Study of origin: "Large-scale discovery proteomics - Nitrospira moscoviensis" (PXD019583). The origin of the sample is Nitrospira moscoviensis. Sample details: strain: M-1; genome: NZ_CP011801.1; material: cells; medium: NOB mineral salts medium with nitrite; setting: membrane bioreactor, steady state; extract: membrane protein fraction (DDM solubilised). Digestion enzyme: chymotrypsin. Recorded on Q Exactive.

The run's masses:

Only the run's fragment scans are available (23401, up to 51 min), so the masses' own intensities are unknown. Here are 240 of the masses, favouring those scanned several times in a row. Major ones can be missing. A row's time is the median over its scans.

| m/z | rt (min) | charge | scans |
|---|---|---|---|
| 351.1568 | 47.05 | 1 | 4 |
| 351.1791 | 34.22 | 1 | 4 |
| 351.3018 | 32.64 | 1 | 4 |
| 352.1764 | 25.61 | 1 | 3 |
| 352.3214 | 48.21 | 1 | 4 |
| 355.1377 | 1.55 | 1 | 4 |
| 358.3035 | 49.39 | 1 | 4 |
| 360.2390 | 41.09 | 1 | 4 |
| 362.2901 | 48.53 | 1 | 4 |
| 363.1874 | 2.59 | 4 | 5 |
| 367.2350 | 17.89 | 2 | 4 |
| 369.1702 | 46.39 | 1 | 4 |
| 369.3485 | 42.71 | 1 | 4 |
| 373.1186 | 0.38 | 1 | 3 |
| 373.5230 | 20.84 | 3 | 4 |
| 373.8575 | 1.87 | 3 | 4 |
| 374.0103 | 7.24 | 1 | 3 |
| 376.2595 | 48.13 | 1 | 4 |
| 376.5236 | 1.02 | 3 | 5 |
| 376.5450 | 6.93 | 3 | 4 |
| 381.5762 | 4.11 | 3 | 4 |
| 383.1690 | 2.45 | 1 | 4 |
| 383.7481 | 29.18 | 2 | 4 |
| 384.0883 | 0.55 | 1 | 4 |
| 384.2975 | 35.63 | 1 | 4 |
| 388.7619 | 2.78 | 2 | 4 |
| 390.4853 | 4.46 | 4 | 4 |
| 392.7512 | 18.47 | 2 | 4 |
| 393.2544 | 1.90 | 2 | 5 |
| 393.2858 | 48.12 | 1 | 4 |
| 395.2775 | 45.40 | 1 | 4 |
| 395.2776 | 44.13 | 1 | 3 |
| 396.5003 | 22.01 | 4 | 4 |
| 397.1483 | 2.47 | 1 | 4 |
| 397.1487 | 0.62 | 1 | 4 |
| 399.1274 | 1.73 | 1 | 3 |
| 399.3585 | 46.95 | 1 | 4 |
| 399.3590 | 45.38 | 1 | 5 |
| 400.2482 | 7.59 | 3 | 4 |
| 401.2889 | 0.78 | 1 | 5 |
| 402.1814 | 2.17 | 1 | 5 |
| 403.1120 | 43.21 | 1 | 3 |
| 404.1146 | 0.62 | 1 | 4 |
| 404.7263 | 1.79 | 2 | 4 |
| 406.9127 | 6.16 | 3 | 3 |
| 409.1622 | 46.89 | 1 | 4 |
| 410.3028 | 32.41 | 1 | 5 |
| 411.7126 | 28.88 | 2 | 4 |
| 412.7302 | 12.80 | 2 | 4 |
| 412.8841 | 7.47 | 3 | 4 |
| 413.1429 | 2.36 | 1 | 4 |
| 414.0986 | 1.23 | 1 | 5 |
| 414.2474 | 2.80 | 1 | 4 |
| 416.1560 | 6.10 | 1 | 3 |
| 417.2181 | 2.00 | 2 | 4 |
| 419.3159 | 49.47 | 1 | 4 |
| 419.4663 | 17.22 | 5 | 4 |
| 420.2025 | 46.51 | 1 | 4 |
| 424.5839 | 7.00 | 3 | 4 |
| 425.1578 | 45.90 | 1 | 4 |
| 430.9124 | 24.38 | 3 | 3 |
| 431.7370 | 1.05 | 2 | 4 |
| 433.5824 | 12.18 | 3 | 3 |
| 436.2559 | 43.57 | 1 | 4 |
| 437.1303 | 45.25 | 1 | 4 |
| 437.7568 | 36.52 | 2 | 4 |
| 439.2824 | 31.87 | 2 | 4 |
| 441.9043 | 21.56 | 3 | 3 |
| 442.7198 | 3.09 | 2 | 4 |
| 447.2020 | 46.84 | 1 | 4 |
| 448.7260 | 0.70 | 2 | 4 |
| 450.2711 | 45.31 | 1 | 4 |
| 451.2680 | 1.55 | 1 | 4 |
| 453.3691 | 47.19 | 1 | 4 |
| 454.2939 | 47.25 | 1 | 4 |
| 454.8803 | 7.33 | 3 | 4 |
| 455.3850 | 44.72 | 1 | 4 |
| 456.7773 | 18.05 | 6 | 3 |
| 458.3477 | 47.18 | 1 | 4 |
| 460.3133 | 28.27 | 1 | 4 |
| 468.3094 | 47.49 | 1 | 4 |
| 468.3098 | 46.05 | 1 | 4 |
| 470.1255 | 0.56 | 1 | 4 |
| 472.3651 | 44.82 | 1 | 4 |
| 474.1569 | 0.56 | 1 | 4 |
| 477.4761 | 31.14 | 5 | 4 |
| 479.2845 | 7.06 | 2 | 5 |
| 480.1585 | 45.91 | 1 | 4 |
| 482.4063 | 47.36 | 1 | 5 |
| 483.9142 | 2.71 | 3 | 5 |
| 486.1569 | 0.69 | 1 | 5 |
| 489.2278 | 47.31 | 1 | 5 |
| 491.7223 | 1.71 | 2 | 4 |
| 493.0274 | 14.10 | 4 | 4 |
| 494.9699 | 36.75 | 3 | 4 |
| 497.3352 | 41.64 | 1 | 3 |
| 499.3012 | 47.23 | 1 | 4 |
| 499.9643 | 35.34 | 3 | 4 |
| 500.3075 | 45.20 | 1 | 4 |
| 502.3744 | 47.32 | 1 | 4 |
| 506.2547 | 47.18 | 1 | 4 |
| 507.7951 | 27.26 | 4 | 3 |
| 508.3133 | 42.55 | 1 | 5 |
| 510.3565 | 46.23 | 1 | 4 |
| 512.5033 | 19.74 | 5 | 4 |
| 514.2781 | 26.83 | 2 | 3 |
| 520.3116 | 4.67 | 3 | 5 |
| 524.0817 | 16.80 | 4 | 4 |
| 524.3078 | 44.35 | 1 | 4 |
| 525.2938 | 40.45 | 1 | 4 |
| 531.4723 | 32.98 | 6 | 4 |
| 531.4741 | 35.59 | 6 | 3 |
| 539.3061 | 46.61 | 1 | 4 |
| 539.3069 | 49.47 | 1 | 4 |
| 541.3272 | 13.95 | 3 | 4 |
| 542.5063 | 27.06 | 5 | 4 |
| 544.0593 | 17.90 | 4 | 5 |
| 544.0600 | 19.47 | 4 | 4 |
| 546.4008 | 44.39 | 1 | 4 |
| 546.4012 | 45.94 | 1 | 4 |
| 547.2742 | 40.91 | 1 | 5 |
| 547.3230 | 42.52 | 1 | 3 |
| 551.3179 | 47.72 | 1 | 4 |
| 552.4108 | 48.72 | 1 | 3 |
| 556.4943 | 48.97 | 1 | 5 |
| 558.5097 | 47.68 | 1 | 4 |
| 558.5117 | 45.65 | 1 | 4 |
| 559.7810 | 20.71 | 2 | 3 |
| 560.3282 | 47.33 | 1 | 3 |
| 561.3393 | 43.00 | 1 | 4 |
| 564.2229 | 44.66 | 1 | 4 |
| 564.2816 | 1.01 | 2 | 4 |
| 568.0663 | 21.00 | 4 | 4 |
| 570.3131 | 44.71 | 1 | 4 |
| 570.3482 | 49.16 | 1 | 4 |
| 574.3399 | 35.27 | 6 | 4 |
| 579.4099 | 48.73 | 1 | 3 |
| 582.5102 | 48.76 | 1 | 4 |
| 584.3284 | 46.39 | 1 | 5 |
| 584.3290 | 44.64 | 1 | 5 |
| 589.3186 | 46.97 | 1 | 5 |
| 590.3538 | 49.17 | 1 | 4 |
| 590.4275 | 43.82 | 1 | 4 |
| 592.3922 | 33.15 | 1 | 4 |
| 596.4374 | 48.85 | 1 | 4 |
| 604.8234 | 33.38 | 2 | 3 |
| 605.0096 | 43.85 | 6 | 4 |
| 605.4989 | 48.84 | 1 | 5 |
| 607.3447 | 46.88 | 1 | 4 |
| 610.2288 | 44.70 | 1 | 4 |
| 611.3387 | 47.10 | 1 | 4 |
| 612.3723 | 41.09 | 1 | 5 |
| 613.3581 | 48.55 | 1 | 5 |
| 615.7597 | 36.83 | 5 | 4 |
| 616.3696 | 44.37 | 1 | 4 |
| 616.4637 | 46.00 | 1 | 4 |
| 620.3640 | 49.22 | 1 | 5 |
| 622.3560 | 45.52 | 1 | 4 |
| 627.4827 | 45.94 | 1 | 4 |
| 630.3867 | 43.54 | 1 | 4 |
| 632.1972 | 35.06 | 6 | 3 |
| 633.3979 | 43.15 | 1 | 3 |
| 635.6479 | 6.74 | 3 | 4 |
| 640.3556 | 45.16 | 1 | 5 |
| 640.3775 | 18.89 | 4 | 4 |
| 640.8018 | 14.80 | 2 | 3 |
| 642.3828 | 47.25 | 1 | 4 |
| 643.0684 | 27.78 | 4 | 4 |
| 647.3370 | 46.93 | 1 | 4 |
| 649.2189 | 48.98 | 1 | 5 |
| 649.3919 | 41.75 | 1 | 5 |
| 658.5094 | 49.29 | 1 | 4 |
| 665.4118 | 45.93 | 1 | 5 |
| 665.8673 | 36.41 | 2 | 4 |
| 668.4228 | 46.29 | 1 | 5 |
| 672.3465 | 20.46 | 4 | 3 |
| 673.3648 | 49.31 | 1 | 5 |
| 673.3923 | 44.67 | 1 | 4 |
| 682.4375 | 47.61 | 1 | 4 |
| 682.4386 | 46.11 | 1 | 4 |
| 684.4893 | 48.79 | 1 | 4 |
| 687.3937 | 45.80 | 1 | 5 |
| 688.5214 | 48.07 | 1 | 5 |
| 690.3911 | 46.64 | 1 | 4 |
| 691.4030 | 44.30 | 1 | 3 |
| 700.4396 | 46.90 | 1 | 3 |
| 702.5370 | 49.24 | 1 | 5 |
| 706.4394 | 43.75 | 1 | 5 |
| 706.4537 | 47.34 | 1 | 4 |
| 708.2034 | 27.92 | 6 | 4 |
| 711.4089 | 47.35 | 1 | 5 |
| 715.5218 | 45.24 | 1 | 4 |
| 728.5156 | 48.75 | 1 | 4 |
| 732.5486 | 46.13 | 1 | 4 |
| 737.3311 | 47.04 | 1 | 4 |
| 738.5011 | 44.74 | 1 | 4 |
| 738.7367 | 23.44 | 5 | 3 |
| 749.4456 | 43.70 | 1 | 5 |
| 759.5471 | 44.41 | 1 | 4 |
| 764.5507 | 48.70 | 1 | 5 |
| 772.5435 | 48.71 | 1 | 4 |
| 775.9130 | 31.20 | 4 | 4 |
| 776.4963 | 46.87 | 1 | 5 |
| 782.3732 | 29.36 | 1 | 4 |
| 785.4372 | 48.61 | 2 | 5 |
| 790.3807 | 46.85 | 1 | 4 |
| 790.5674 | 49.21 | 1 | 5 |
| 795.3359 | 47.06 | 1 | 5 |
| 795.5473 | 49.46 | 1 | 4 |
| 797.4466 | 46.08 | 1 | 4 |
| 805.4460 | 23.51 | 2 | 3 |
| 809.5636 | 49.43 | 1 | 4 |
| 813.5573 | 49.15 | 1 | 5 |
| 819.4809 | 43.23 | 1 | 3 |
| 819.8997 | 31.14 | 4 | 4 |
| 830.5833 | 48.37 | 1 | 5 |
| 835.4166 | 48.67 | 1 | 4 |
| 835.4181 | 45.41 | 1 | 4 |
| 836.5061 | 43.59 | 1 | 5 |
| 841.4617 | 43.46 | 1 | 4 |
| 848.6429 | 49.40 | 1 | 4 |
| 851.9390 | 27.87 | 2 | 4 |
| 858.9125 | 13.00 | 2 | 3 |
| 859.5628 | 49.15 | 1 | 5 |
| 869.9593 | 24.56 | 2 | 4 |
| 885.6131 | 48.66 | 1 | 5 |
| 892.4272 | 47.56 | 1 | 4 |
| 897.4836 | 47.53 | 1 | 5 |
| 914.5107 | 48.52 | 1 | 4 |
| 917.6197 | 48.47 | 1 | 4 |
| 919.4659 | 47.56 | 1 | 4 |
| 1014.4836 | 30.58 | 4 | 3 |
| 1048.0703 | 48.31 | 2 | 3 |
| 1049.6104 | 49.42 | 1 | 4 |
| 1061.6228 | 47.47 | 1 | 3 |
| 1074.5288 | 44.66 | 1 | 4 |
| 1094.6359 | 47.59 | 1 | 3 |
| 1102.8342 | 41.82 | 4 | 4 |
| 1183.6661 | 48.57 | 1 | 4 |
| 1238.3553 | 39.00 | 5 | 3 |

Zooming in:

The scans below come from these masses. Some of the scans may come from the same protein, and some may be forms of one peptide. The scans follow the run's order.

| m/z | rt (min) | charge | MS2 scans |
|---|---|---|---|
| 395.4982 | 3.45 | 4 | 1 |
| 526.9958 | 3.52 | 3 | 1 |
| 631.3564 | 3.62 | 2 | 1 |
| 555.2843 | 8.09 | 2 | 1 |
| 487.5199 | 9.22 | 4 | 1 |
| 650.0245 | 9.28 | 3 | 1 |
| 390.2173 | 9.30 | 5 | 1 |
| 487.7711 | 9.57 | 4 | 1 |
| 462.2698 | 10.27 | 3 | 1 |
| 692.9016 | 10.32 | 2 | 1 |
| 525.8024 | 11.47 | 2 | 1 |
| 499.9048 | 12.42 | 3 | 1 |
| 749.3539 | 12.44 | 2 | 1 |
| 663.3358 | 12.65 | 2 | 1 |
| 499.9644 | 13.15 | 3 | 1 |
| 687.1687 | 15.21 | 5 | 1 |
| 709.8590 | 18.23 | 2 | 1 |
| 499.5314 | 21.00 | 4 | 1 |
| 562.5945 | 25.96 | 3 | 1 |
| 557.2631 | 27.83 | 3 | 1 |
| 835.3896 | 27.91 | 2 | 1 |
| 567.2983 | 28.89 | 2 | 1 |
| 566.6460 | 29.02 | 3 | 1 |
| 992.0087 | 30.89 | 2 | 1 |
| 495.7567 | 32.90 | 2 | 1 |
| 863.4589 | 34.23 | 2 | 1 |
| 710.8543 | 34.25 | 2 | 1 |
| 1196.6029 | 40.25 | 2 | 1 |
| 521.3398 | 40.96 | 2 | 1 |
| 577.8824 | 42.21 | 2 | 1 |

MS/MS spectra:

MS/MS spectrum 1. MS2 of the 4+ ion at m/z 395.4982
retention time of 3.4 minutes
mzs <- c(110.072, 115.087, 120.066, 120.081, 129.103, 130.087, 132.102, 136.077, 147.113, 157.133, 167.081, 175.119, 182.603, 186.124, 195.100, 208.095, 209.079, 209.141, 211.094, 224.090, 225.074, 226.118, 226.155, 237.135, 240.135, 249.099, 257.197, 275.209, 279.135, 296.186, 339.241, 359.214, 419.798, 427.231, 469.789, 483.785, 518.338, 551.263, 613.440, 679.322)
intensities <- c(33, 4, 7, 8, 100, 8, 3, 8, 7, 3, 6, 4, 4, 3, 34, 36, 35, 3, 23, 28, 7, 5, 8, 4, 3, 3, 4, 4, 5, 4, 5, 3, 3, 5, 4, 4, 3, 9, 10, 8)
Leading candidate: KNPSVNTPKPIKKK [90%]
Fragment matches: 129.103 is y1-H2O, 130.087 is y1-NH3, 147.113 is y1, 226.118 is b2-NH3, 257.197 is y2-H2O, 275.209 is y2, 419.798 is y7^2+, 427.231 is b4, 518.338 is y9-H2O^2+, 613.440 is y5

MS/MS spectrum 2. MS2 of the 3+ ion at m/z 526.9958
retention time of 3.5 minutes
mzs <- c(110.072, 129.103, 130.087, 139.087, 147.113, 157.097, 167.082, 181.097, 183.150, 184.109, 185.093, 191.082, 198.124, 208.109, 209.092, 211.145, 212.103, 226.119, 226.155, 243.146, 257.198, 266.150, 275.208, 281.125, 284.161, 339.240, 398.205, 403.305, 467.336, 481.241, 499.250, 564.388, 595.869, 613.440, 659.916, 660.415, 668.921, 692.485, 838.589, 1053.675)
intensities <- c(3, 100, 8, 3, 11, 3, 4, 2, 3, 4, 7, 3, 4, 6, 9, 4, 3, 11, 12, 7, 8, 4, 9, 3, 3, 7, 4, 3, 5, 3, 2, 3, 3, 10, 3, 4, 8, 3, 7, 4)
Same neutral mass as scan 1, at another charge and at about the same time. Shared peaks include that scan's y1, y2 and y5.
Leading candidate: KNPSVNTPKPIKKK [99%]
Fragment matches: 129.103 is y1-H2O, 130.087 is y1-NH3, 147.113 is y1, 226.119 is b2-NH3, 243.146 is b2, 257.198 is y2-H2O, 266.150 is internal PSV-H2O, 275.208 is y2, 284.161 is internal PSV, 339.240 is internal KPI, 398.205 is internal NPSV, 403.305 is y3, 467.336 is internal KPIK, 499.250 is internal PSVNT, 564.388 is internal PKPIK, 613.440 is y5, 659.916 is y12-H2O^2+, 660.415 is y12-H2O^2+ isotope, 668.921 is y12^2+, 692.485 is internal PKPIKK, 838.589 is y7, 1053.675 is y9

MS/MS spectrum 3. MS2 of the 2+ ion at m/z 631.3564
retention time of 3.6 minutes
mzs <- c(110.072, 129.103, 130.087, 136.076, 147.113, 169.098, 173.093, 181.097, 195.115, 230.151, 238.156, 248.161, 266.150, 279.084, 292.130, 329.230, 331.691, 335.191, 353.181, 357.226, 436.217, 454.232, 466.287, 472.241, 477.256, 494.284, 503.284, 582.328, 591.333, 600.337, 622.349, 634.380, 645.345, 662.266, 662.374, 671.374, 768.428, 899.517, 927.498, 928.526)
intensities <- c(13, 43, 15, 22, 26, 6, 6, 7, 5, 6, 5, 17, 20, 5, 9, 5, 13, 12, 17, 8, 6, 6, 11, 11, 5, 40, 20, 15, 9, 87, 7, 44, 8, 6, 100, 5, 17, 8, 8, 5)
Leading candidate: RTVHPAPPASTK [99%]
Fragment matches: 110.072 is Imm-H, 129.103 is y1-H2O, 130.087 is y1-NH3, 147.113 is y1, 169.098 is internal PA, 195.115 is internal PP, 230.151 is y2-H2O, 248.161 is y2, 266.150 is internal PAP, 329.230 is a3, 331.691 is b6^2+, 335.191 is y3, 353.181 is internal PPAS, 357.226 is b3, 454.232 is internal PPAST, 466.287 is a4, 477.256 is b4-NH3, 494.284 is b4, 503.284 is y5, 582.328 is y6-H2O, 591.333 is b5, 600.337 is y6, 622.349 is prec-H2O^2+, 634.380 is a6, 645.345 is b6-NH3, 662.374 is b6, 671.374 is y7, 768.428 is y8

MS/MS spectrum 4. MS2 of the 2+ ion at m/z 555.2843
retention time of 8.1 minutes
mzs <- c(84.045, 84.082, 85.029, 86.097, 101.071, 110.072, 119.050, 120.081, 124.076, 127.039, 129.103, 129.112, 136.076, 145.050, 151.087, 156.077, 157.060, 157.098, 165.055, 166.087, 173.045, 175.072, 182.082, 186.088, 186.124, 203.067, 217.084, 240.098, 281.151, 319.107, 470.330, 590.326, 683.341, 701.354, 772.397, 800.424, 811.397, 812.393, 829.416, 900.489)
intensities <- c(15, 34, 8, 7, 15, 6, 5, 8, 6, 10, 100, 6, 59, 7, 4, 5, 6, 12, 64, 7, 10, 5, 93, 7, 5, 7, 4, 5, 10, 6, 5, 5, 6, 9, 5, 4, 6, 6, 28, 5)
Leading candidate: KTGTGQQAGVY [90%]
Fragment matches: 84.045 is Imm-Q-NH3, 84.082 is Imm-K-NH3, 101.071 is Imm-Q, 136.076 is Imm-Y, 182.082 is y1, 281.151 is y2, 701.354 is b7, 772.397 is b8, 812.393 is b9-NH3, 829.416 is b9

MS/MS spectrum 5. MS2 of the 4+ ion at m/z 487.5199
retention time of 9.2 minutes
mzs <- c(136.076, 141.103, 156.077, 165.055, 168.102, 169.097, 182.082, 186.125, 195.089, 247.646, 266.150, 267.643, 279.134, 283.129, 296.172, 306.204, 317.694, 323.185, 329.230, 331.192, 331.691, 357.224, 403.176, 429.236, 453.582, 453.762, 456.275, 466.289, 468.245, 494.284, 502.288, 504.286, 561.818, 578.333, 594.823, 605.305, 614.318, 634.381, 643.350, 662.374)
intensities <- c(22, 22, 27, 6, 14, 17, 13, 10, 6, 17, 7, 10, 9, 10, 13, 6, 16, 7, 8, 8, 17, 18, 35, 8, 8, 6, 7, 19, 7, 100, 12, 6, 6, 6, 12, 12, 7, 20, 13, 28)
Compared with scan 3, the neutral mass is about 685.35 Da heavier. The peaks in common include scan 3's b3, b4, b6 and b6^2+.
Leading candidate: RTVHPAPPASTKVHGKTY [99%]
Fragment matches: 136.076 is Imm-Y, 141.103 is internal PA-CO, 169.097 is internal PA, 182.082 is y1, 186.125 is internal GK, 195.089 is internal HG, 247.646 is b4^2+, 266.150 is internal PAP, 283.129 is y2, 296.172 is b5^2+, 323.185 is internal HGK, 329.230 is a3, 331.691 is b6^2+, 357.224 is b3, 429.236 is y12^3+, 466.289 is a4, 468.245 is y4, 494.284 is b4, 594.823 is y11^2+, 605.305 is y5, 634.381 is a6, 643.350 is y12^2+, 662.374 is b6

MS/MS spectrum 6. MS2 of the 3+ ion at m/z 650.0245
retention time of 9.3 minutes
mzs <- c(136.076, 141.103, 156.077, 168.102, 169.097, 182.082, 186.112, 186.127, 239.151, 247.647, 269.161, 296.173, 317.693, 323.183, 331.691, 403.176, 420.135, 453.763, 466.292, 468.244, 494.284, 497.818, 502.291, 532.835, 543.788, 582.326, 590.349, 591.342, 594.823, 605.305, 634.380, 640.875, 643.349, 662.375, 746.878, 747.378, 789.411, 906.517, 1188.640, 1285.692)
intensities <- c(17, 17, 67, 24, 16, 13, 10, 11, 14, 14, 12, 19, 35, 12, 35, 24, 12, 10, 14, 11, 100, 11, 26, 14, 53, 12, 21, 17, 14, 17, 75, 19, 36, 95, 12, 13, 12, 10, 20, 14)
Leading candidate: RTVHPAPPASTKVHGKTY via the M+1 peak [90%]
Fragment matches: 136.076 is Imm-Y, 141.103 is internal PA-CO, 169.097 is internal PA, 182.082 is y1, 247.647 is b4^2+, 296.173 is b5^2+, 323.183 is internal HGK, 331.691 is b6^2+, 466.292 is a4, 468.244 is y4, 494.284 is b4, 582.326 is internal PPASTK, 591.342 is b5, 594.823 is y11^2+, 605.305 is y5, 634.380 is a6, 643.349 is y12^2+, 662.375 is b6, 1188.640 is y11, 1285.692 is y12

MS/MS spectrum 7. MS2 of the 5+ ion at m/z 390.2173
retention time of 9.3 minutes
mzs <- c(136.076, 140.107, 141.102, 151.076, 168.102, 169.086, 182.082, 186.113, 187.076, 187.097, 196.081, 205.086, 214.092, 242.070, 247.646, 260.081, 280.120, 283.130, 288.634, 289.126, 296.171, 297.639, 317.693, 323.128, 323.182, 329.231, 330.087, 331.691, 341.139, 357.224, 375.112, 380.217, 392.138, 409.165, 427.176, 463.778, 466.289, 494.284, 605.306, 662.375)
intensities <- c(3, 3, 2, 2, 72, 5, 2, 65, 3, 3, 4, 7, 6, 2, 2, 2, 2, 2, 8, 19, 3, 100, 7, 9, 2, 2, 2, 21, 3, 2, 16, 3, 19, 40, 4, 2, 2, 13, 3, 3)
The same neutral mass as scan 5, at another charge and at about the same time. Recurring here: scan 5's b4, b4^2+, b5^2+, b6, b6^2+, y1, y2 and y5.
Leading candidate: RTVHPAPPASTKVHGKTY [90%]
Fragment matches: 136.076 is Imm-Y, 182.082 is y1, 247.646 is b4^2+, 283.130 is y2, 296.171 is b5^2+, 329.231 is a3, 331.691 is b6^2+, 357.224 is b3, 380.217 is b7^2+, 466.289 is a4, 494.284 is b4, 605.306 is y5, 662.375 is b6

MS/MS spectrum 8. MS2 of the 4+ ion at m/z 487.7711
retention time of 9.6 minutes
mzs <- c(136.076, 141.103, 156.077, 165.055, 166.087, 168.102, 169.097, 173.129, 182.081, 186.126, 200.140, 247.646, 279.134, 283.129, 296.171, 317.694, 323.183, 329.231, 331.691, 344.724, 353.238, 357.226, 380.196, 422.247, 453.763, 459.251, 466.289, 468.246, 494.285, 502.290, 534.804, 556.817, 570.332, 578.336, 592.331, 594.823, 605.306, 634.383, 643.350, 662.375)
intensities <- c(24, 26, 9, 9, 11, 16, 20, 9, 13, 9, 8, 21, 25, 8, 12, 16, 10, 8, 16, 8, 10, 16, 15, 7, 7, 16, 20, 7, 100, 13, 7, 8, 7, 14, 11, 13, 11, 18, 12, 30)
Leading candidate: RTVHPAPPASTKVHGKTY via the M+1 peak [99%]
Fragment matches: 136.076 is Imm-Y, 141.103 is internal PA-CO, 169.097 is internal PA, 182.081 is y1, 186.126 is internal GK, 247.646 is b4^2+, 283.129 is y2, 296.171 is b5^2+, 323.183 is internal HGK, 329.231 is a3, 331.691 is b6^2+, 357.226 is b3, 466.289 is a4, 468.246 is y4, 494.285 is b4, 594.823 is y11^2+, 605.306 is y5, 634.383 is a6, 643.350 is y12^2+, 662.375 is b6

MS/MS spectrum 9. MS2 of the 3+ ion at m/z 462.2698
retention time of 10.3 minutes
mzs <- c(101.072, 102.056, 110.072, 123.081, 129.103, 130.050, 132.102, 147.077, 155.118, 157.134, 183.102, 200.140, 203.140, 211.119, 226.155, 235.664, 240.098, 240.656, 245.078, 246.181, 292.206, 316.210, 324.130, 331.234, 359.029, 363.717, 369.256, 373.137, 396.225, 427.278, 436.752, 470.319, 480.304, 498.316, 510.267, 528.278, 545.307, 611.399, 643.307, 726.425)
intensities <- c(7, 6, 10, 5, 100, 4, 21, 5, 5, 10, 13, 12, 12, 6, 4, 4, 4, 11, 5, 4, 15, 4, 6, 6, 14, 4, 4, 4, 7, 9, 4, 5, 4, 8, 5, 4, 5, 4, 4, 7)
Leading candidate: ARAKALDEQAKAL [99%]
Fragment matches: 101.072 is Imm-Q, 102.056 is Imm-E, 132.102 is y1, 203.140 is y2, 211.119 is b2-NH3, 240.656 is b5-H2O^2+, 331.234 is y3, 363.717 is b7^2+, 373.137 is internal DEQ, 427.278 is b4, 470.319 is a5, 480.304 is b5-H2O, 498.316 is b5, 611.399 is b6, 726.425 is b7

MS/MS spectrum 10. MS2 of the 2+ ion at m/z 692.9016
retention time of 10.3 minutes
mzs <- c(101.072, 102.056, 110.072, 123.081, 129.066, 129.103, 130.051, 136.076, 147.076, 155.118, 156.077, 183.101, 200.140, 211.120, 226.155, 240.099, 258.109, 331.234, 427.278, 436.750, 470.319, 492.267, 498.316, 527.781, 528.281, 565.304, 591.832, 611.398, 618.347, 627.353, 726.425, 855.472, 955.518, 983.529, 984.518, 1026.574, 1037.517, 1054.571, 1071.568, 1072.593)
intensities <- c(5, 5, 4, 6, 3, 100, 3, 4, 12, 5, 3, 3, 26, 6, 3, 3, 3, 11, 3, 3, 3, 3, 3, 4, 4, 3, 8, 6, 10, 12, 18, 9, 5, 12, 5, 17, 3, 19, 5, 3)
Same neutral mass as scan 9, in a different charge state and at about the same time. The peaks in common include that scan's b4, b5, b6, b7 and y3.
Leading candidate: ARAKALDEQAKAL [99%]
Fragment matches: 101.072 is Imm-Q, 102.056 is Imm-E, 211.120 is b2-NH3, 331.234 is y3, 427.278 is b4, 470.319 is a5, 492.267 is b9^2+, 498.316 is b5, 527.781 is b10^2+, 528.281 is b10^2+ isotope, 591.832 is b11^2+, 611.398 is b6, 618.347 is b12-H2O^2+, 627.353 is b12^2+, 726.425 is b7, 855.472 is b8, 983.529 is b9, 1026.574 is a10, 1054.571 is b10

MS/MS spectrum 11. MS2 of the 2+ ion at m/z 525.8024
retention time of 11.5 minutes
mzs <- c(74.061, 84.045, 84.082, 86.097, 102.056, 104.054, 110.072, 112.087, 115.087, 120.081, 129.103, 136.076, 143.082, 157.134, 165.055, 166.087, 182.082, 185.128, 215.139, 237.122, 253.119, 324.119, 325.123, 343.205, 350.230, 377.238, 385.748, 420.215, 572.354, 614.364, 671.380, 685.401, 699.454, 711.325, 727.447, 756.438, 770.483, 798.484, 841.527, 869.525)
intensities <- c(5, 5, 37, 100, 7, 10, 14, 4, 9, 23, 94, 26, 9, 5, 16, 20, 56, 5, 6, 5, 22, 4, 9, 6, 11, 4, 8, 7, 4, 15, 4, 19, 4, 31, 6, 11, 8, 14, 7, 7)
Leading candidate: RKTVEIAAY [98%]
Fragment matches: 74.061 is Imm-T, 84.045 is Imm-E-H2O, 84.082 is Imm-K-NH3, 86.097 is Imm-L/I, 102.056 is Imm-E, 112.087 is Imm-R-NH3, 136.076 is Imm-Y, 182.082 is y1, 253.119 is y2, 614.364 is b5, 699.454 is a6, 727.447 is b6, 798.484 is b7, 841.527 is a8, 869.525 is b8

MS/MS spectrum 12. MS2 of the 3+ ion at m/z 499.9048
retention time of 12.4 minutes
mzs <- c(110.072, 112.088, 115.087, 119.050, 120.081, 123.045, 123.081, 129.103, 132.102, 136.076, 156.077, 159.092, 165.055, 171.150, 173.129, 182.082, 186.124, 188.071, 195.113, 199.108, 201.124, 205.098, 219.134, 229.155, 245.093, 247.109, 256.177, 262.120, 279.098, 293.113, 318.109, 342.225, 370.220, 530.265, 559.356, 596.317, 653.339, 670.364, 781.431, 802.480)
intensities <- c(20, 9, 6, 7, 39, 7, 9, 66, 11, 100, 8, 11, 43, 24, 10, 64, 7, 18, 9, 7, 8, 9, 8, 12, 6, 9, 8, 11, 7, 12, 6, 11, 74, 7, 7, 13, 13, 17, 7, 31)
Leading candidate: RVNPEGKYDQEY [99%]
Fragment matches: 112.088 is Imm-R-NH3, 136.076 is Imm-Y, 182.082 is y1, 186.124 is internal GK, 256.177 is b2, 279.098 is internal YD, 293.113 is y2-H2O, 342.225 is a3, 370.220 is b3, 530.265 is b9^2+, 596.317 is b5, 653.339 is b6, 781.431 is b7

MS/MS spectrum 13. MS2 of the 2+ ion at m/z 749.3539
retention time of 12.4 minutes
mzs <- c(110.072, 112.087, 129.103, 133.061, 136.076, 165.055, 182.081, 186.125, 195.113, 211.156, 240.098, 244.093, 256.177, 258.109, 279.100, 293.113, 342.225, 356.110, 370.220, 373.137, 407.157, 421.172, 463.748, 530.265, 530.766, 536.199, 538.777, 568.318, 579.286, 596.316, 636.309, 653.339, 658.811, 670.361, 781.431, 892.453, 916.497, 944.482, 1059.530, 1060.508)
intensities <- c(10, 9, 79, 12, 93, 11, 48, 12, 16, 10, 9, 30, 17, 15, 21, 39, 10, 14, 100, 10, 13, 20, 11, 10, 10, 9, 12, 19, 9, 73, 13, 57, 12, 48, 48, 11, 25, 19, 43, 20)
Same neutral mass as scan 12, at another charge and at about the same time. Recurring here: that scan's b2, b3, b5, b6, b7, b9^2+ and y1.
Leading candidate: RVNPEGKYDQEY [99%]
Fragment matches: 112.087 is Imm-R-NH3, 136.076 is Imm-Y, 182.081 is y1, 186.125 is internal GK, 240.098 is internal QE-H2O, 244.093 is internal DQ, 256.177 is b2, 258.109 is internal QE, 279.100 is internal YD, 293.113 is y2-H2O, 342.225 is a3, 370.220 is b3, 373.137 is internal DQE, 407.157 is internal YDQ, 421.172 is y3-H2O, 463.748 is b8-H2O^2+, 530.265 is b9^2+, 530.766 is b9^2+ isotope, 536.199 is y4-H2O, 568.318 is a5, 579.286 is b5-NH3, 596.316 is b5, 636.309 is b6-NH3, 653.339 is b6, 658.811 is b11^2+, 781.431 is b7, 1059.530 is b9

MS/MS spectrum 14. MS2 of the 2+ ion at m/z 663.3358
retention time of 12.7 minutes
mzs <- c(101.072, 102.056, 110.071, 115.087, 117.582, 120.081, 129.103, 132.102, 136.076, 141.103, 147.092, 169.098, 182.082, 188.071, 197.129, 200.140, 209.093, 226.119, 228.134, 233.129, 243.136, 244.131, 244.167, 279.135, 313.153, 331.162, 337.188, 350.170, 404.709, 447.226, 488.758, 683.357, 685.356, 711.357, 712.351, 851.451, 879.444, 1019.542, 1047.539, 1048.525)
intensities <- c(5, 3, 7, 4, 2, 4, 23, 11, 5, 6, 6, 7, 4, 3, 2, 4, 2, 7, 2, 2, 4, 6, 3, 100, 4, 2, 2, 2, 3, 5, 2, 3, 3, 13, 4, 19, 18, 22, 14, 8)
Leading candidate: RGPGGGTQPAPAPY [90%]
Fragment matches: 101.072 is Imm-Q, 136.076 is Imm-Y, 141.103 is internal PA-CO, 169.098 is internal PA, 182.082 is y1, 226.119 is internal QP, 279.135 is y2, 337.188 is internal PAPA, 350.170 is y3, 404.709 is b9^2+, 447.226 is y4, 488.758 is b11^2+, 683.357 is a8, 711.357 is b8, 851.451 is a10, 879.444 is b10, 1019.542 is a12, 1047.539 is b12

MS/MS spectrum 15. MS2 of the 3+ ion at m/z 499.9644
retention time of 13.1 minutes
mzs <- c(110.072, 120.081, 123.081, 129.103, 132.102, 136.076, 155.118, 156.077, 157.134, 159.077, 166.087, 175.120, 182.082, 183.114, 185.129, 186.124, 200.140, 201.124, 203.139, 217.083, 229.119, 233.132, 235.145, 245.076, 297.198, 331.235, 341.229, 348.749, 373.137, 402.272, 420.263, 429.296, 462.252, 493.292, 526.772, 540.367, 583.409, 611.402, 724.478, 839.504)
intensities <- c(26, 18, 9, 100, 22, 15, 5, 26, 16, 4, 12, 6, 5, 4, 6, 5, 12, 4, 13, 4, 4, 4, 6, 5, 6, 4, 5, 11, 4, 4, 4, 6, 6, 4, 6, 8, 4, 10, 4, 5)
Against scan 10, this peptide measures about 113.08 Da heavier. The peaks in common include scan 10's y3. Shifted by that mass: that scan's b4 to 540.367 (b5 here), b5 to 611.402 (b6 here), b6 to 724.478 (b7 here), b7 to 839.504 (b8 here).
Leading candidate: LARAKALDEQAKAL [99%]
Fragment matches: 132.102 is y1, 157.134 is a2, 185.129 is b2, 203.139 is y2, 297.198 is b6-H2O^2+, 331.235 is y3, 341.229 is b3, 373.137 is internal DEQ, 402.272 is y4, 420.263 is b8^2+, 540.367 is b5, 583.409 is a6, 611.402 is b6, 724.478 is b7, 839.504 is b8

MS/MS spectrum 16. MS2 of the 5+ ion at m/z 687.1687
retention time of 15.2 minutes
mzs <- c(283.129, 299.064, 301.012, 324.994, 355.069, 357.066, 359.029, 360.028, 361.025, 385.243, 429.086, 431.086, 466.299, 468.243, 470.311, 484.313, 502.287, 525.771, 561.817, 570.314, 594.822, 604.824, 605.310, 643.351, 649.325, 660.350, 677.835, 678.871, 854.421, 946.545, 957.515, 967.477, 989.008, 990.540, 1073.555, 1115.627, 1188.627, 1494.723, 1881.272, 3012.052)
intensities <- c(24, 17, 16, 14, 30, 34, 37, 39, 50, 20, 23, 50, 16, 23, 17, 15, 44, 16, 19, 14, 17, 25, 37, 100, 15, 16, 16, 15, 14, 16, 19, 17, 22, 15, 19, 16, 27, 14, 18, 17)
Leading candidate: NAM[Oxidation]KPKSEEPIELRTVHPAPPASTKVHGKTY via the M+2 peak [80%]
Fragment matches: 283.129 is y2, 468.243 is y4, 470.311 is internal LRTV, 594.822 is y11^2+, 605.310 is y5, 643.351 is y12^2+, 678.871 is y13^2+, 989.008 is b17^2+, 990.540 is y27^3+, 1073.555 is y10-H2O, 1188.627 is y11

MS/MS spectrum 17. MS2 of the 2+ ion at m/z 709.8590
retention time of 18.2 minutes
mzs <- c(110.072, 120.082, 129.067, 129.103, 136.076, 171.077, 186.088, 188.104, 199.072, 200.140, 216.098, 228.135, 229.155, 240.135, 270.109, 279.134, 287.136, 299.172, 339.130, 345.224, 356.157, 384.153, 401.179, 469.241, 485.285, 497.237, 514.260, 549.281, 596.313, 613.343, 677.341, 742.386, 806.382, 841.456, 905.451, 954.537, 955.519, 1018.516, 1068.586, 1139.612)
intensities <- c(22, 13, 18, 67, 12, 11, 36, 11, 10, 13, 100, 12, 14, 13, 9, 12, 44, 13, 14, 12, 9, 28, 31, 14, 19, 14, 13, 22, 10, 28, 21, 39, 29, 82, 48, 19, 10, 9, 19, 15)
Leading candidate: TNANIVEQGM[Oxidation]GRL [99%]
Fragment matches: 186.088 is internal NA, 188.104 is a2, 199.072 is b2-NH3, 200.140 is internal NI-CO, 216.098 is b2, 228.135 is internal NI, 270.109 is b3-NH3, 287.136 is b3, 299.172 is internal ANI, 345.224 is y3, 384.153 is b4-NH3, 401.179 is b4, 485.285 is y5-CH4SO, 497.237 is b5-NH3, 514.260 is b5, 549.281 is y5, 596.313 is b6-NH3, 613.343 is y6-CH4SO, 677.341 is y6, 742.386 is y7-CH4SO, 806.382 is y7, 841.456 is y8-CH4SO, 905.451 is y8, 954.537 is y9-CH4SO, 1068.586 is y10-CH4SO, 1139.612 is y11-CH4SO

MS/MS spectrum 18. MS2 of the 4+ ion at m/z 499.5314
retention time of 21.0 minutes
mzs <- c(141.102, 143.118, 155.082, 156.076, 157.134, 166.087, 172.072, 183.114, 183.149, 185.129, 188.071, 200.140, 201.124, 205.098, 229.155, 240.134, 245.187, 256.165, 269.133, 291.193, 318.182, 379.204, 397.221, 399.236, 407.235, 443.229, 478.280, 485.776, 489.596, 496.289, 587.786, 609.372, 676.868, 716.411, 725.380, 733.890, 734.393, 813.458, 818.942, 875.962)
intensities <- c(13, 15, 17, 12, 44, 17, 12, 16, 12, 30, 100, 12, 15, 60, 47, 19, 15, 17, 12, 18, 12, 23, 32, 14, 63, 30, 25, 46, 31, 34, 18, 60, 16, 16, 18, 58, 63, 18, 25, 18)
Leading candidate: KGEGGKKRGPELDNIGNLL [60%]
Fragment matches: 245.187 is y2, 489.596 is b14^3+, 676.868 is b13^2+, 725.380 is b14-NH3^2+, 733.890 is b14^2+, 734.393 is b14^2+ isotope, 818.942 is b16^2+, 875.962 is b17^2+

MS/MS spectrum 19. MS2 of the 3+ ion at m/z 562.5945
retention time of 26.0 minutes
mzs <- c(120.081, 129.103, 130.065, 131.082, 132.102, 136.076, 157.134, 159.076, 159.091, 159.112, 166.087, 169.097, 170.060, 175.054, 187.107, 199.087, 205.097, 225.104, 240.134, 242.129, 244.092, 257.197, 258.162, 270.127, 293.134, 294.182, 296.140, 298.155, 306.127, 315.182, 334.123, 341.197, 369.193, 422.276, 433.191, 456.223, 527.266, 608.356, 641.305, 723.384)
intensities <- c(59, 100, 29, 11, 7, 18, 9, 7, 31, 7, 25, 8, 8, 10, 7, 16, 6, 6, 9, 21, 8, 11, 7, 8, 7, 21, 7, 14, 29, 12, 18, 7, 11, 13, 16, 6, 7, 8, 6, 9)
Leading candidate: M[Oxidation]WVSANEEDWKKF [99%]
Fragment matches: 120.081 is Imm-F, 159.091 is Imm-W, 166.087 is y1, 270.127 is b2-CH4SO, 294.182 is y2, 306.127 is a2, 334.123 is b2, 369.193 is b3-CH4SO, 422.276 is y3, 433.191 is b3, 456.223 is b4-CH4SO, 527.266 is b5-CH4SO, 608.356 is y4, 641.305 is b6-CH4SO, 723.384 is y5

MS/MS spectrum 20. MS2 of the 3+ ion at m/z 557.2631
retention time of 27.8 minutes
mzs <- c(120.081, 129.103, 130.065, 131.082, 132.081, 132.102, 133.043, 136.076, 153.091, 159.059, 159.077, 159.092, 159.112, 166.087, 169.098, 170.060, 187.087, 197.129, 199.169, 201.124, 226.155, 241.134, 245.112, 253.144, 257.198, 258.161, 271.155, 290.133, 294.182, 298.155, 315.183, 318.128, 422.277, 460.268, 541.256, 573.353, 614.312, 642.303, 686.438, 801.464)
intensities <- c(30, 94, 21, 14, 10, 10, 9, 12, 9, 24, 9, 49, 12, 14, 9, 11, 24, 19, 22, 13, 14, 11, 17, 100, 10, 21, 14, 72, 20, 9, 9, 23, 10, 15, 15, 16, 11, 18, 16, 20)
Compared with scan 19, this peptide measures about 15.99 Da lighter. The peaks in common include scan 19's y1, y2 and y3. Shifted by that mass: that scan's b2 to 318.128.
Leading candidate: MWVSANEEDWKKF [90%]
Fragment matches: 120.081 is Imm-F, 159.092 is Imm-W, 166.087 is y1, 290.133 is a2, 294.182 is y2, 318.128 is b2, 422.277 is y3

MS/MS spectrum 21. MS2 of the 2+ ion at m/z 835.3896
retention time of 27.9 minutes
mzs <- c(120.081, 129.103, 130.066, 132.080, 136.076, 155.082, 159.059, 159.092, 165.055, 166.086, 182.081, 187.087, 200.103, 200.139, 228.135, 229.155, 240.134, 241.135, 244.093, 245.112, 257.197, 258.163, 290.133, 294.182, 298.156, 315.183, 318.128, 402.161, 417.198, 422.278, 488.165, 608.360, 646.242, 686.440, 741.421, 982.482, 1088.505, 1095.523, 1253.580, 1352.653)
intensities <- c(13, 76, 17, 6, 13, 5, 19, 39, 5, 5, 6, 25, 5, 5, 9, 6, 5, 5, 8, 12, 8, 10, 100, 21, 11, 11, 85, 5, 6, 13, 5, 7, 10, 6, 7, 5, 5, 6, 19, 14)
The same neutral mass as scan 20, at another charge and at about the same time. Shared peaks include scan 20's b2, y1, y2 and y3.
Leading candidate: MWVSANEEDWKKF [99%]
Fragment matches: 120.081 is Imm-F, 159.092 is Imm-W, 166.086 is y1, 244.093 is internal NE, 257.197 is internal KK, 290.133 is a2, 294.182 is y2, 315.183 is internal WK, 318.128 is b2, 402.161 is internal SANE, 417.198 is b3, 422.278 is y3, 488.165 is internal NEED, 608.360 is y4, 1095.523 is y8, 1253.580 is y10, 1352.653 is y11

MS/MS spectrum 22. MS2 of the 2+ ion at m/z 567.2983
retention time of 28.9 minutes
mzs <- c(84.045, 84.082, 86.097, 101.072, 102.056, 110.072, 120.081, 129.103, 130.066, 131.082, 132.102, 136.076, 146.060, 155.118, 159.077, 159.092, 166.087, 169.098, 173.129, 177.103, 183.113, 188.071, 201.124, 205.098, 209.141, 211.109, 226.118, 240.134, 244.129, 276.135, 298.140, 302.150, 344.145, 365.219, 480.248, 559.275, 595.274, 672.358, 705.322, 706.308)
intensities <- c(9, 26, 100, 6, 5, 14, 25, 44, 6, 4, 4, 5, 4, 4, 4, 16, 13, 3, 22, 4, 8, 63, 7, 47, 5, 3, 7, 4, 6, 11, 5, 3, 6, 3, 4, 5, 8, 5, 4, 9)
Leading candidate: SKDDLLVSAW [75%]
Fragment matches: 84.082 is Imm-K-NH3, 86.097 is Imm-L/I, 159.092 is Imm-W, 205.098 is y1, 276.135 is y2, 344.145 is internal DDL, 559.275 is b5, 672.358 is b6

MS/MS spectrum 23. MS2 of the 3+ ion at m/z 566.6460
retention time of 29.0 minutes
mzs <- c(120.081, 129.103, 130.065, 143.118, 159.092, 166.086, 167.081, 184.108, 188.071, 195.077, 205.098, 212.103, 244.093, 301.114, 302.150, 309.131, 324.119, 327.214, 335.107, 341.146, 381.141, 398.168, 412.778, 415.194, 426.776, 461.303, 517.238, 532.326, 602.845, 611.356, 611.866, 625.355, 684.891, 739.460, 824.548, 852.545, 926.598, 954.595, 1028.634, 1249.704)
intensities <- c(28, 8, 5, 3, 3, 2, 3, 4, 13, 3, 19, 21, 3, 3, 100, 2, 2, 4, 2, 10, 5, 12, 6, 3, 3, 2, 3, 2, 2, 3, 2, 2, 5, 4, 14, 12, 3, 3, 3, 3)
Leading candidate: RVAKGGIGLPNEGFPW [90%]
Fragment matches: 120.081 is Imm-F, 159.092 is Imm-W, 184.108 is internal PN-CO, 205.098 is y1, 212.103 is internal PN, 244.093 is internal NE, 301.114 is internal NEG, 302.150 is y2, 327.214 is b3, 341.146 is internal PNE, 398.168 is internal PNEG, 426.776 is b9^2+, 532.326 is b11^2+, 625.355 is b13^2+, 739.460 is b8, 824.548 is a9, 852.545 is b9, 1249.704 is b13

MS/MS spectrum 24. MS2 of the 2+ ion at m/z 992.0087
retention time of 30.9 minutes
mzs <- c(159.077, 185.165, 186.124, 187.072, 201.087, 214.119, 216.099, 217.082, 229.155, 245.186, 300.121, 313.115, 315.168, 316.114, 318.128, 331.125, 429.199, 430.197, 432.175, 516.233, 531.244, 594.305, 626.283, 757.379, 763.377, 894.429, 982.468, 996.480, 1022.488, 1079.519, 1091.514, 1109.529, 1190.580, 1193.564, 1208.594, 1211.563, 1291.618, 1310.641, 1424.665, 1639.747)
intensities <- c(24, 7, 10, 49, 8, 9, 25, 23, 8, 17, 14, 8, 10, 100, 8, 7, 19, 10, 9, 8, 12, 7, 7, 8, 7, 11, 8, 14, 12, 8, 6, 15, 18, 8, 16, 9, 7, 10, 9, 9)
Leading candidate: DAEISQIHQSVTDTNVIL [99%]
Fragment matches: 159.077 is a2, 186.124 is internal NV-CO, 187.072 is b2, 201.087 is internal AE, 214.119 is internal NV, 216.099 is internal SQ, 217.082 is internal TD, 245.186 is y2, 300.121 is internal TDT-H2O, 313.115 is internal DTN-H2O, 315.168 is internal QSV, 316.114 is b3, 318.128 is internal TDT, 331.125 is internal DTN, 429.199 is b4, 430.197 is internal DTNV, 432.175 is internal TDTN, 516.233 is b5, 626.283 is b6-H2O, 757.379 is b7, 894.429 is b8, 1022.488 is b9, 1091.514 is b10-H2O, 1109.529 is b10, 1190.580 is b11-H2O, 1208.594 is b11, 1291.618 is b12-H2O, 1424.665 is b13, 1639.747 is b15

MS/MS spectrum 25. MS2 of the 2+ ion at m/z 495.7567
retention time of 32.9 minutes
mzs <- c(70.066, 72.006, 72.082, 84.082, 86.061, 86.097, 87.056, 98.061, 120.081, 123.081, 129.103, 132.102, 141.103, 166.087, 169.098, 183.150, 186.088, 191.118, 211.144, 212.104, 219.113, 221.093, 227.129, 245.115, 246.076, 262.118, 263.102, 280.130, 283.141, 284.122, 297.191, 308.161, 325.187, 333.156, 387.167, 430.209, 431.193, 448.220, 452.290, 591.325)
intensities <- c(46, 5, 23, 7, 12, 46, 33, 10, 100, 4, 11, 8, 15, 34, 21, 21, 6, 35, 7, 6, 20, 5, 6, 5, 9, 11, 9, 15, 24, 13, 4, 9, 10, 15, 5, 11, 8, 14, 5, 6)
Leading candidate: AFNPIPANF [95%]
Fragment matches: 70.066 is Imm-P, 86.097 is Imm-L/I, 87.056 is Imm-N, 120.081 is Imm-F, 141.103 is internal PA-CO, 166.087 is y1, 169.098 is internal PA, 183.150 is internal PI-CO, 186.088 is internal AN, 191.118 is a2, 211.144 is internal PI, 212.104 is internal NP, 219.113 is b2, 262.118 is y2-H2O, 263.102 is y2-NH3, 280.130 is y2, 283.141 is internal PAN, 325.187 is internal NPI, 333.156 is b3, 430.209 is b4, 431.193 is y4-NH3, 448.220 is y4

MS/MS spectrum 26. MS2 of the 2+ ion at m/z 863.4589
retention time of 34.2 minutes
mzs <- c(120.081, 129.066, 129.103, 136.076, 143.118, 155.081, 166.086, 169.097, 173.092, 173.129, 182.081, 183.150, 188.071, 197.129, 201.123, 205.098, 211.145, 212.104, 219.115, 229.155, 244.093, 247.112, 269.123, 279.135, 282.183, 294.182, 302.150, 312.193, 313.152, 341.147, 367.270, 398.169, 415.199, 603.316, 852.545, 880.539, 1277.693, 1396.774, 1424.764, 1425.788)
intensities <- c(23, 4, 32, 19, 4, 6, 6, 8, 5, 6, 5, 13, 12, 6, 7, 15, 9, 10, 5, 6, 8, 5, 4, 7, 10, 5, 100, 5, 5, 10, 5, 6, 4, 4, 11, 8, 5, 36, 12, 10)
Leading candidate: [Formyl]-RVAKGGIGLPNEGFPW [30%]
Fragment matches: 120.081 is Imm-F, 205.098 is y1, 302.150 is y2, 341.147 is internal PNE, 398.169 is internal PNEG, 852.545 is a9, 880.539 is b9, 1277.693 is b13, 1396.774 is a14, 1424.764 is b14

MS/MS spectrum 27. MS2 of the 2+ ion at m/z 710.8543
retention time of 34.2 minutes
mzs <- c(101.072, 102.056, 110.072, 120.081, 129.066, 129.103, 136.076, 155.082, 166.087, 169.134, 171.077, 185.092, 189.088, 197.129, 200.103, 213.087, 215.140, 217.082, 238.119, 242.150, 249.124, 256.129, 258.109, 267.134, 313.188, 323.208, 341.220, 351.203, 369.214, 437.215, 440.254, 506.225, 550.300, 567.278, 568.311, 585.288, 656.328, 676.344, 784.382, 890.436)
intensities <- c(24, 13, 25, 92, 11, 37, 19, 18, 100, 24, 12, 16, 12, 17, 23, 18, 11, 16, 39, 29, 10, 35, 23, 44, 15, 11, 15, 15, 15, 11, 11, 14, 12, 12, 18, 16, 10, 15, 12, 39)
Leading candidate: TDPGTIAQLQETF [99%]
Fragment matches: 101.072 is Imm-Q, 102.056 is Imm-E, 120.081 is Imm-F, 166.087 is y1, 189.088 is a2, 217.082 is b2, 238.119 is internal PGT-H2O, 249.124 is y2-H2O, 256.129 is internal PGT, 267.134 is y2, 313.188 is internal IAQ, 369.214 is internal PGTI, 440.254 is internal PGTIA, 506.225 is y4-H2O, 567.278 is b6-H2O, 568.311 is internal PGTIAQ, 585.288 is b6, 656.328 is b7, 784.382 is b8

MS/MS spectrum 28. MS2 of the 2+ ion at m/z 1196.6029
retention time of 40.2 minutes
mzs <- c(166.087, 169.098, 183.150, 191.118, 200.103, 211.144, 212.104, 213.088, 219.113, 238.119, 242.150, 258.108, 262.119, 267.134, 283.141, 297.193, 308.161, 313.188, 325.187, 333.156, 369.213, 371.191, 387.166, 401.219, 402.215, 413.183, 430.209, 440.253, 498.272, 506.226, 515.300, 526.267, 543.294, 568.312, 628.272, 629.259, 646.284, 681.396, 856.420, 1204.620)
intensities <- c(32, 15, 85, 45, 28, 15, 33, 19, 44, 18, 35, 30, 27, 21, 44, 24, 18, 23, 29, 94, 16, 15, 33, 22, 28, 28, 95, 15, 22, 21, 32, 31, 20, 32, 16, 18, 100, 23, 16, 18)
Against scan 25, the neutral mass is about 1401.69 Da heavier. The peaks in common include that scan's b2, b3, b4 and y1.
Leading candidate: AFNPIPANFTDPGTIAQLQETF [90%]
Fragment matches: 166.087 is y1, 191.118 is a2, 219.113 is b2, 267.134 is y2, 283.141 is internal PAN, 313.188 is internal IAQ, 325.187 is internal NPI, 333.156 is b3, 369.213 is internal PGTI, 371.191 is internal LQE, 402.215 is a4, 413.183 is b4-NH3, 430.209 is b4, 440.253 is internal PGTIA, 506.226 is y4-H2O, 515.300 is a5, 526.267 is b5-NH3, 543.294 is b5, 568.312 is internal PGTIAQ, 646.284 is internal PANFTD, 1204.620 is y11

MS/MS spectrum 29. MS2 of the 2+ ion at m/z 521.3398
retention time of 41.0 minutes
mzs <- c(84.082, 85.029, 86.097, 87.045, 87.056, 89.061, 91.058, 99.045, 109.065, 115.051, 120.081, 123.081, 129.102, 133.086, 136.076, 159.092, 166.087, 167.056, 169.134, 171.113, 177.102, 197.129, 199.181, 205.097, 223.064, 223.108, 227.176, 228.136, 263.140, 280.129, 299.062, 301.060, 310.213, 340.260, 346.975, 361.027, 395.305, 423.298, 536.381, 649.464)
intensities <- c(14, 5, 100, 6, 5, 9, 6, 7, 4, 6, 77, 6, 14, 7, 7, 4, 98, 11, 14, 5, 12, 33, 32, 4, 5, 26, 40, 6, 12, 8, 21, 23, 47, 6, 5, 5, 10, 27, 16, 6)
Leading candidate: ILLPVLIGGF [98%]
Fragment matches: 86.097 is Imm-L/I, 87.056 is internal GG-CO, 115.051 is internal GG, 120.081 is Imm-F, 166.087 is y1, 169.134 is internal PV-CO, 171.113 is internal IG, 197.129 is internal PV, 199.181 is a2, 205.097 is y2-H2O, 223.108 is y2, 227.176 is b2, 228.136 is internal IGG, 280.129 is y3, 310.213 is internal LPV, 340.260 is b3, 423.298 is internal LLPV, 536.381 is b5, 649.464 is b6

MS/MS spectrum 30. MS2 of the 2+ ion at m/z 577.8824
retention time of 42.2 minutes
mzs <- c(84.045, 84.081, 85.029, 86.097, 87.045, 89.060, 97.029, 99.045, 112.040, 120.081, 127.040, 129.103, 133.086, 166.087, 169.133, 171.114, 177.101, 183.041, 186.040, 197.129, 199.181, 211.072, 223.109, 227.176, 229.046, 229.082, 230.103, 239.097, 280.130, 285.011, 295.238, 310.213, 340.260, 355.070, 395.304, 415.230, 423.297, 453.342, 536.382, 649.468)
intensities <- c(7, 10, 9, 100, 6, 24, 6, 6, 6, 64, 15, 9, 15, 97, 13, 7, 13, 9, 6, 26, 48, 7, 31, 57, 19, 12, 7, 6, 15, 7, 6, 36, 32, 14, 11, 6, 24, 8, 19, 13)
Compared with scan 29, the neutral mass is about 113.09 Da heavier. The peaks in common include that scan's b2, b3, y1, y2 and y3. Moved by the same mass: scan 29's b5 to 649.468 (b6 here).
Leading candidate: LILLPVLIGGF [99%]
Fragment matches: 86.097 is Imm-L/I, 120.081 is Imm-F, 166.087 is y1, 169.133 is internal PV-CO, 171.114 is internal IG, 197.129 is internal PV, 199.181 is a2, 223.109 is y2, 227.176 is b2, 280.130 is y3, 310.213 is internal LPV, 340.260 is b3, 423.297 is internal LLPV, 453.342 is b4, 649.468 is b6

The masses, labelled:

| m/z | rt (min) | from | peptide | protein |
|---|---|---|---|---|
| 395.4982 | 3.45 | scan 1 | KNPSVNTPKPIKKK | Putative Monoheme cytochrome c (A0A0K2G8I5) |
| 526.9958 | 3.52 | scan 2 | KNPSVNTPKPIKKK | Putative Monoheme cytochrome c (A0A0K2G8I5) |
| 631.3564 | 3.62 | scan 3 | RTVHPAPPASTK | Putative monohem cytochrome c (A0A0K2GGE8) |
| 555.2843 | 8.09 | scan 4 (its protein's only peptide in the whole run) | KTGTGQQAGVY | Putative Lipoprotein, TraT related (A0A0K2GJT5) (rests on one peptide) |
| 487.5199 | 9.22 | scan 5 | RTVHPAPPASTKVHGKTY | Putative monohem cytochrome c (A0A0K2GGE8) |
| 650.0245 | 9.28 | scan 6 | RTVHPAPPASTKVHGKTY via the M+1 peak | Putative monohem cytochrome c (A0A0K2GGE8) |
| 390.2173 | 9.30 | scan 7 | RTVHPAPPASTKVHGKTY | Putative monohem cytochrome c (A0A0K2GGE8) |
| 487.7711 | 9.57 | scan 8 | RTVHPAPPASTKVHGKTY via the M+1 peak | Putative monohem cytochrome c (A0A0K2GGE8) |
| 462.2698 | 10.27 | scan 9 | ARAKALDEQAKAL | Putative Monoheme cytochrome c (A0A0K2G8I5) |
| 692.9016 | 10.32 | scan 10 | ARAKALDEQAKAL | Putative Monoheme cytochrome c (A0A0K2G8I5) |
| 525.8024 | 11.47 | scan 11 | RKTVEIAAY | Putative Carboxymethylenebutenolidase (A0A0K2GDG4) |
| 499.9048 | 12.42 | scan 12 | RVNPEGKYDQEY | Putative monohem cytochrome c (A0A0K2GGE8) |
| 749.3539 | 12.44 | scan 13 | RVNPEGKYDQEY | Putative monohem cytochrome c (A0A0K2GGE8) |
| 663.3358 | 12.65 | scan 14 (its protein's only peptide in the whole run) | RGPGGGTQPAPAPY | Putative Peptidase M48, Ste24p (A0A0K2GFH7) (rests on one peptide) |
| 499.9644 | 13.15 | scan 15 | LARAKALDEQAKAL | Putative Monoheme cytochrome c (A0A0K2G8I5) |
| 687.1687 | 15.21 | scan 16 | NAM[Oxidation]KPKSEEPIELRTVHPAPPASTKVHGKTY via the M+2 peak (uncertain) | Putative monohem cytochrome c (A0A0K2GGE8), if the peptide is right |
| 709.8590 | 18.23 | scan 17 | TNANIVEQGM[Oxidation]GRL | Putative monohem cytochrome c (A0A0K2GGE8) |
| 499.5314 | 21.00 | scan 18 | KGEGGKKRGPELDNIGNLL (uncertain) | Putative Monoheme cytochrome c (A0A0K2G8I5), if the peptide is right |
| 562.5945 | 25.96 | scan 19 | M[Oxidation]WVSANEEDWKKF | Putative monohem cytochrome c (A0A0K2GGE8) |
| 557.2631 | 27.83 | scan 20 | MWVSANEEDWKKF | Putative monohem cytochrome c (A0A0K2GGE8) |
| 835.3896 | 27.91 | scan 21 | MWVSANEEDWKKF | Putative monohem cytochrome c (A0A0K2GGE8) |
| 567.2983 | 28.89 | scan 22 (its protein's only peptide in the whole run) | SKDDLLVSAW (uncertain) | nuoL, if the peptide is right (rests on one peptide) |
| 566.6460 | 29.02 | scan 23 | RVAKGGIGLPNEGFPW | Putative monohem cytochrome c (A0A0K2GGE8) |
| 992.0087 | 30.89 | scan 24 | DAEISQIHQSVTDTNVIL | KRT2 of Homo sapiens (or a close relative), a contaminant |
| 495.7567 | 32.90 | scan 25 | AFNPIPANF | Putative monohem cytochrome c (A0A0K2GGE8) |
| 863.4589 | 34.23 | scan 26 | [Formyl]-RVAKGGIGLPNEGFPW (only a guess) | Putative monohem cytochrome c (A0A0K2GGE8), if the peptide is right |
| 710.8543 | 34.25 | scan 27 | TDPGTIAQLQETF | Putative monohem cytochrome c (A0A0K2GGE8) |
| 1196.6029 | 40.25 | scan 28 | AFNPIPANFTDPGTIAQLQETF | Putative monohem cytochrome c (A0A0K2GGE8) |
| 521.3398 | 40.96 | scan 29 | ILLPVLIGGF | Putative monohem cytochrome c (A0A0K2GGE8) |
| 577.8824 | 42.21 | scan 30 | LILLPVLIGGF | Putative monohem cytochrome c (A0A0K2GGE8) |

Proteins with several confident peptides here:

- Scans 1, 2, 9, 10 and 15: 3 peptides of Putative Monoheme cytochrome c (NITMOv2_0733, A0A0K2G8I5). These scans cover residues 116-129 and 255-268 of its 268 residues. Scan 18 may belong here too.
- Scans 3, 5, 6, 7, 8, 12, 13, 17, 19, 20, 21, 23, 25, 27, 28, 29 and 30: 11 peptides of Putative monohem cytochrome c (NITMOv2_3641, A0A0K2GGE8). These scans cover residues 111-123, 146-156, 172-189, 199-223, 270-291 and 295-310 of its 345 residues. Scans 16 and 26 may belong here too.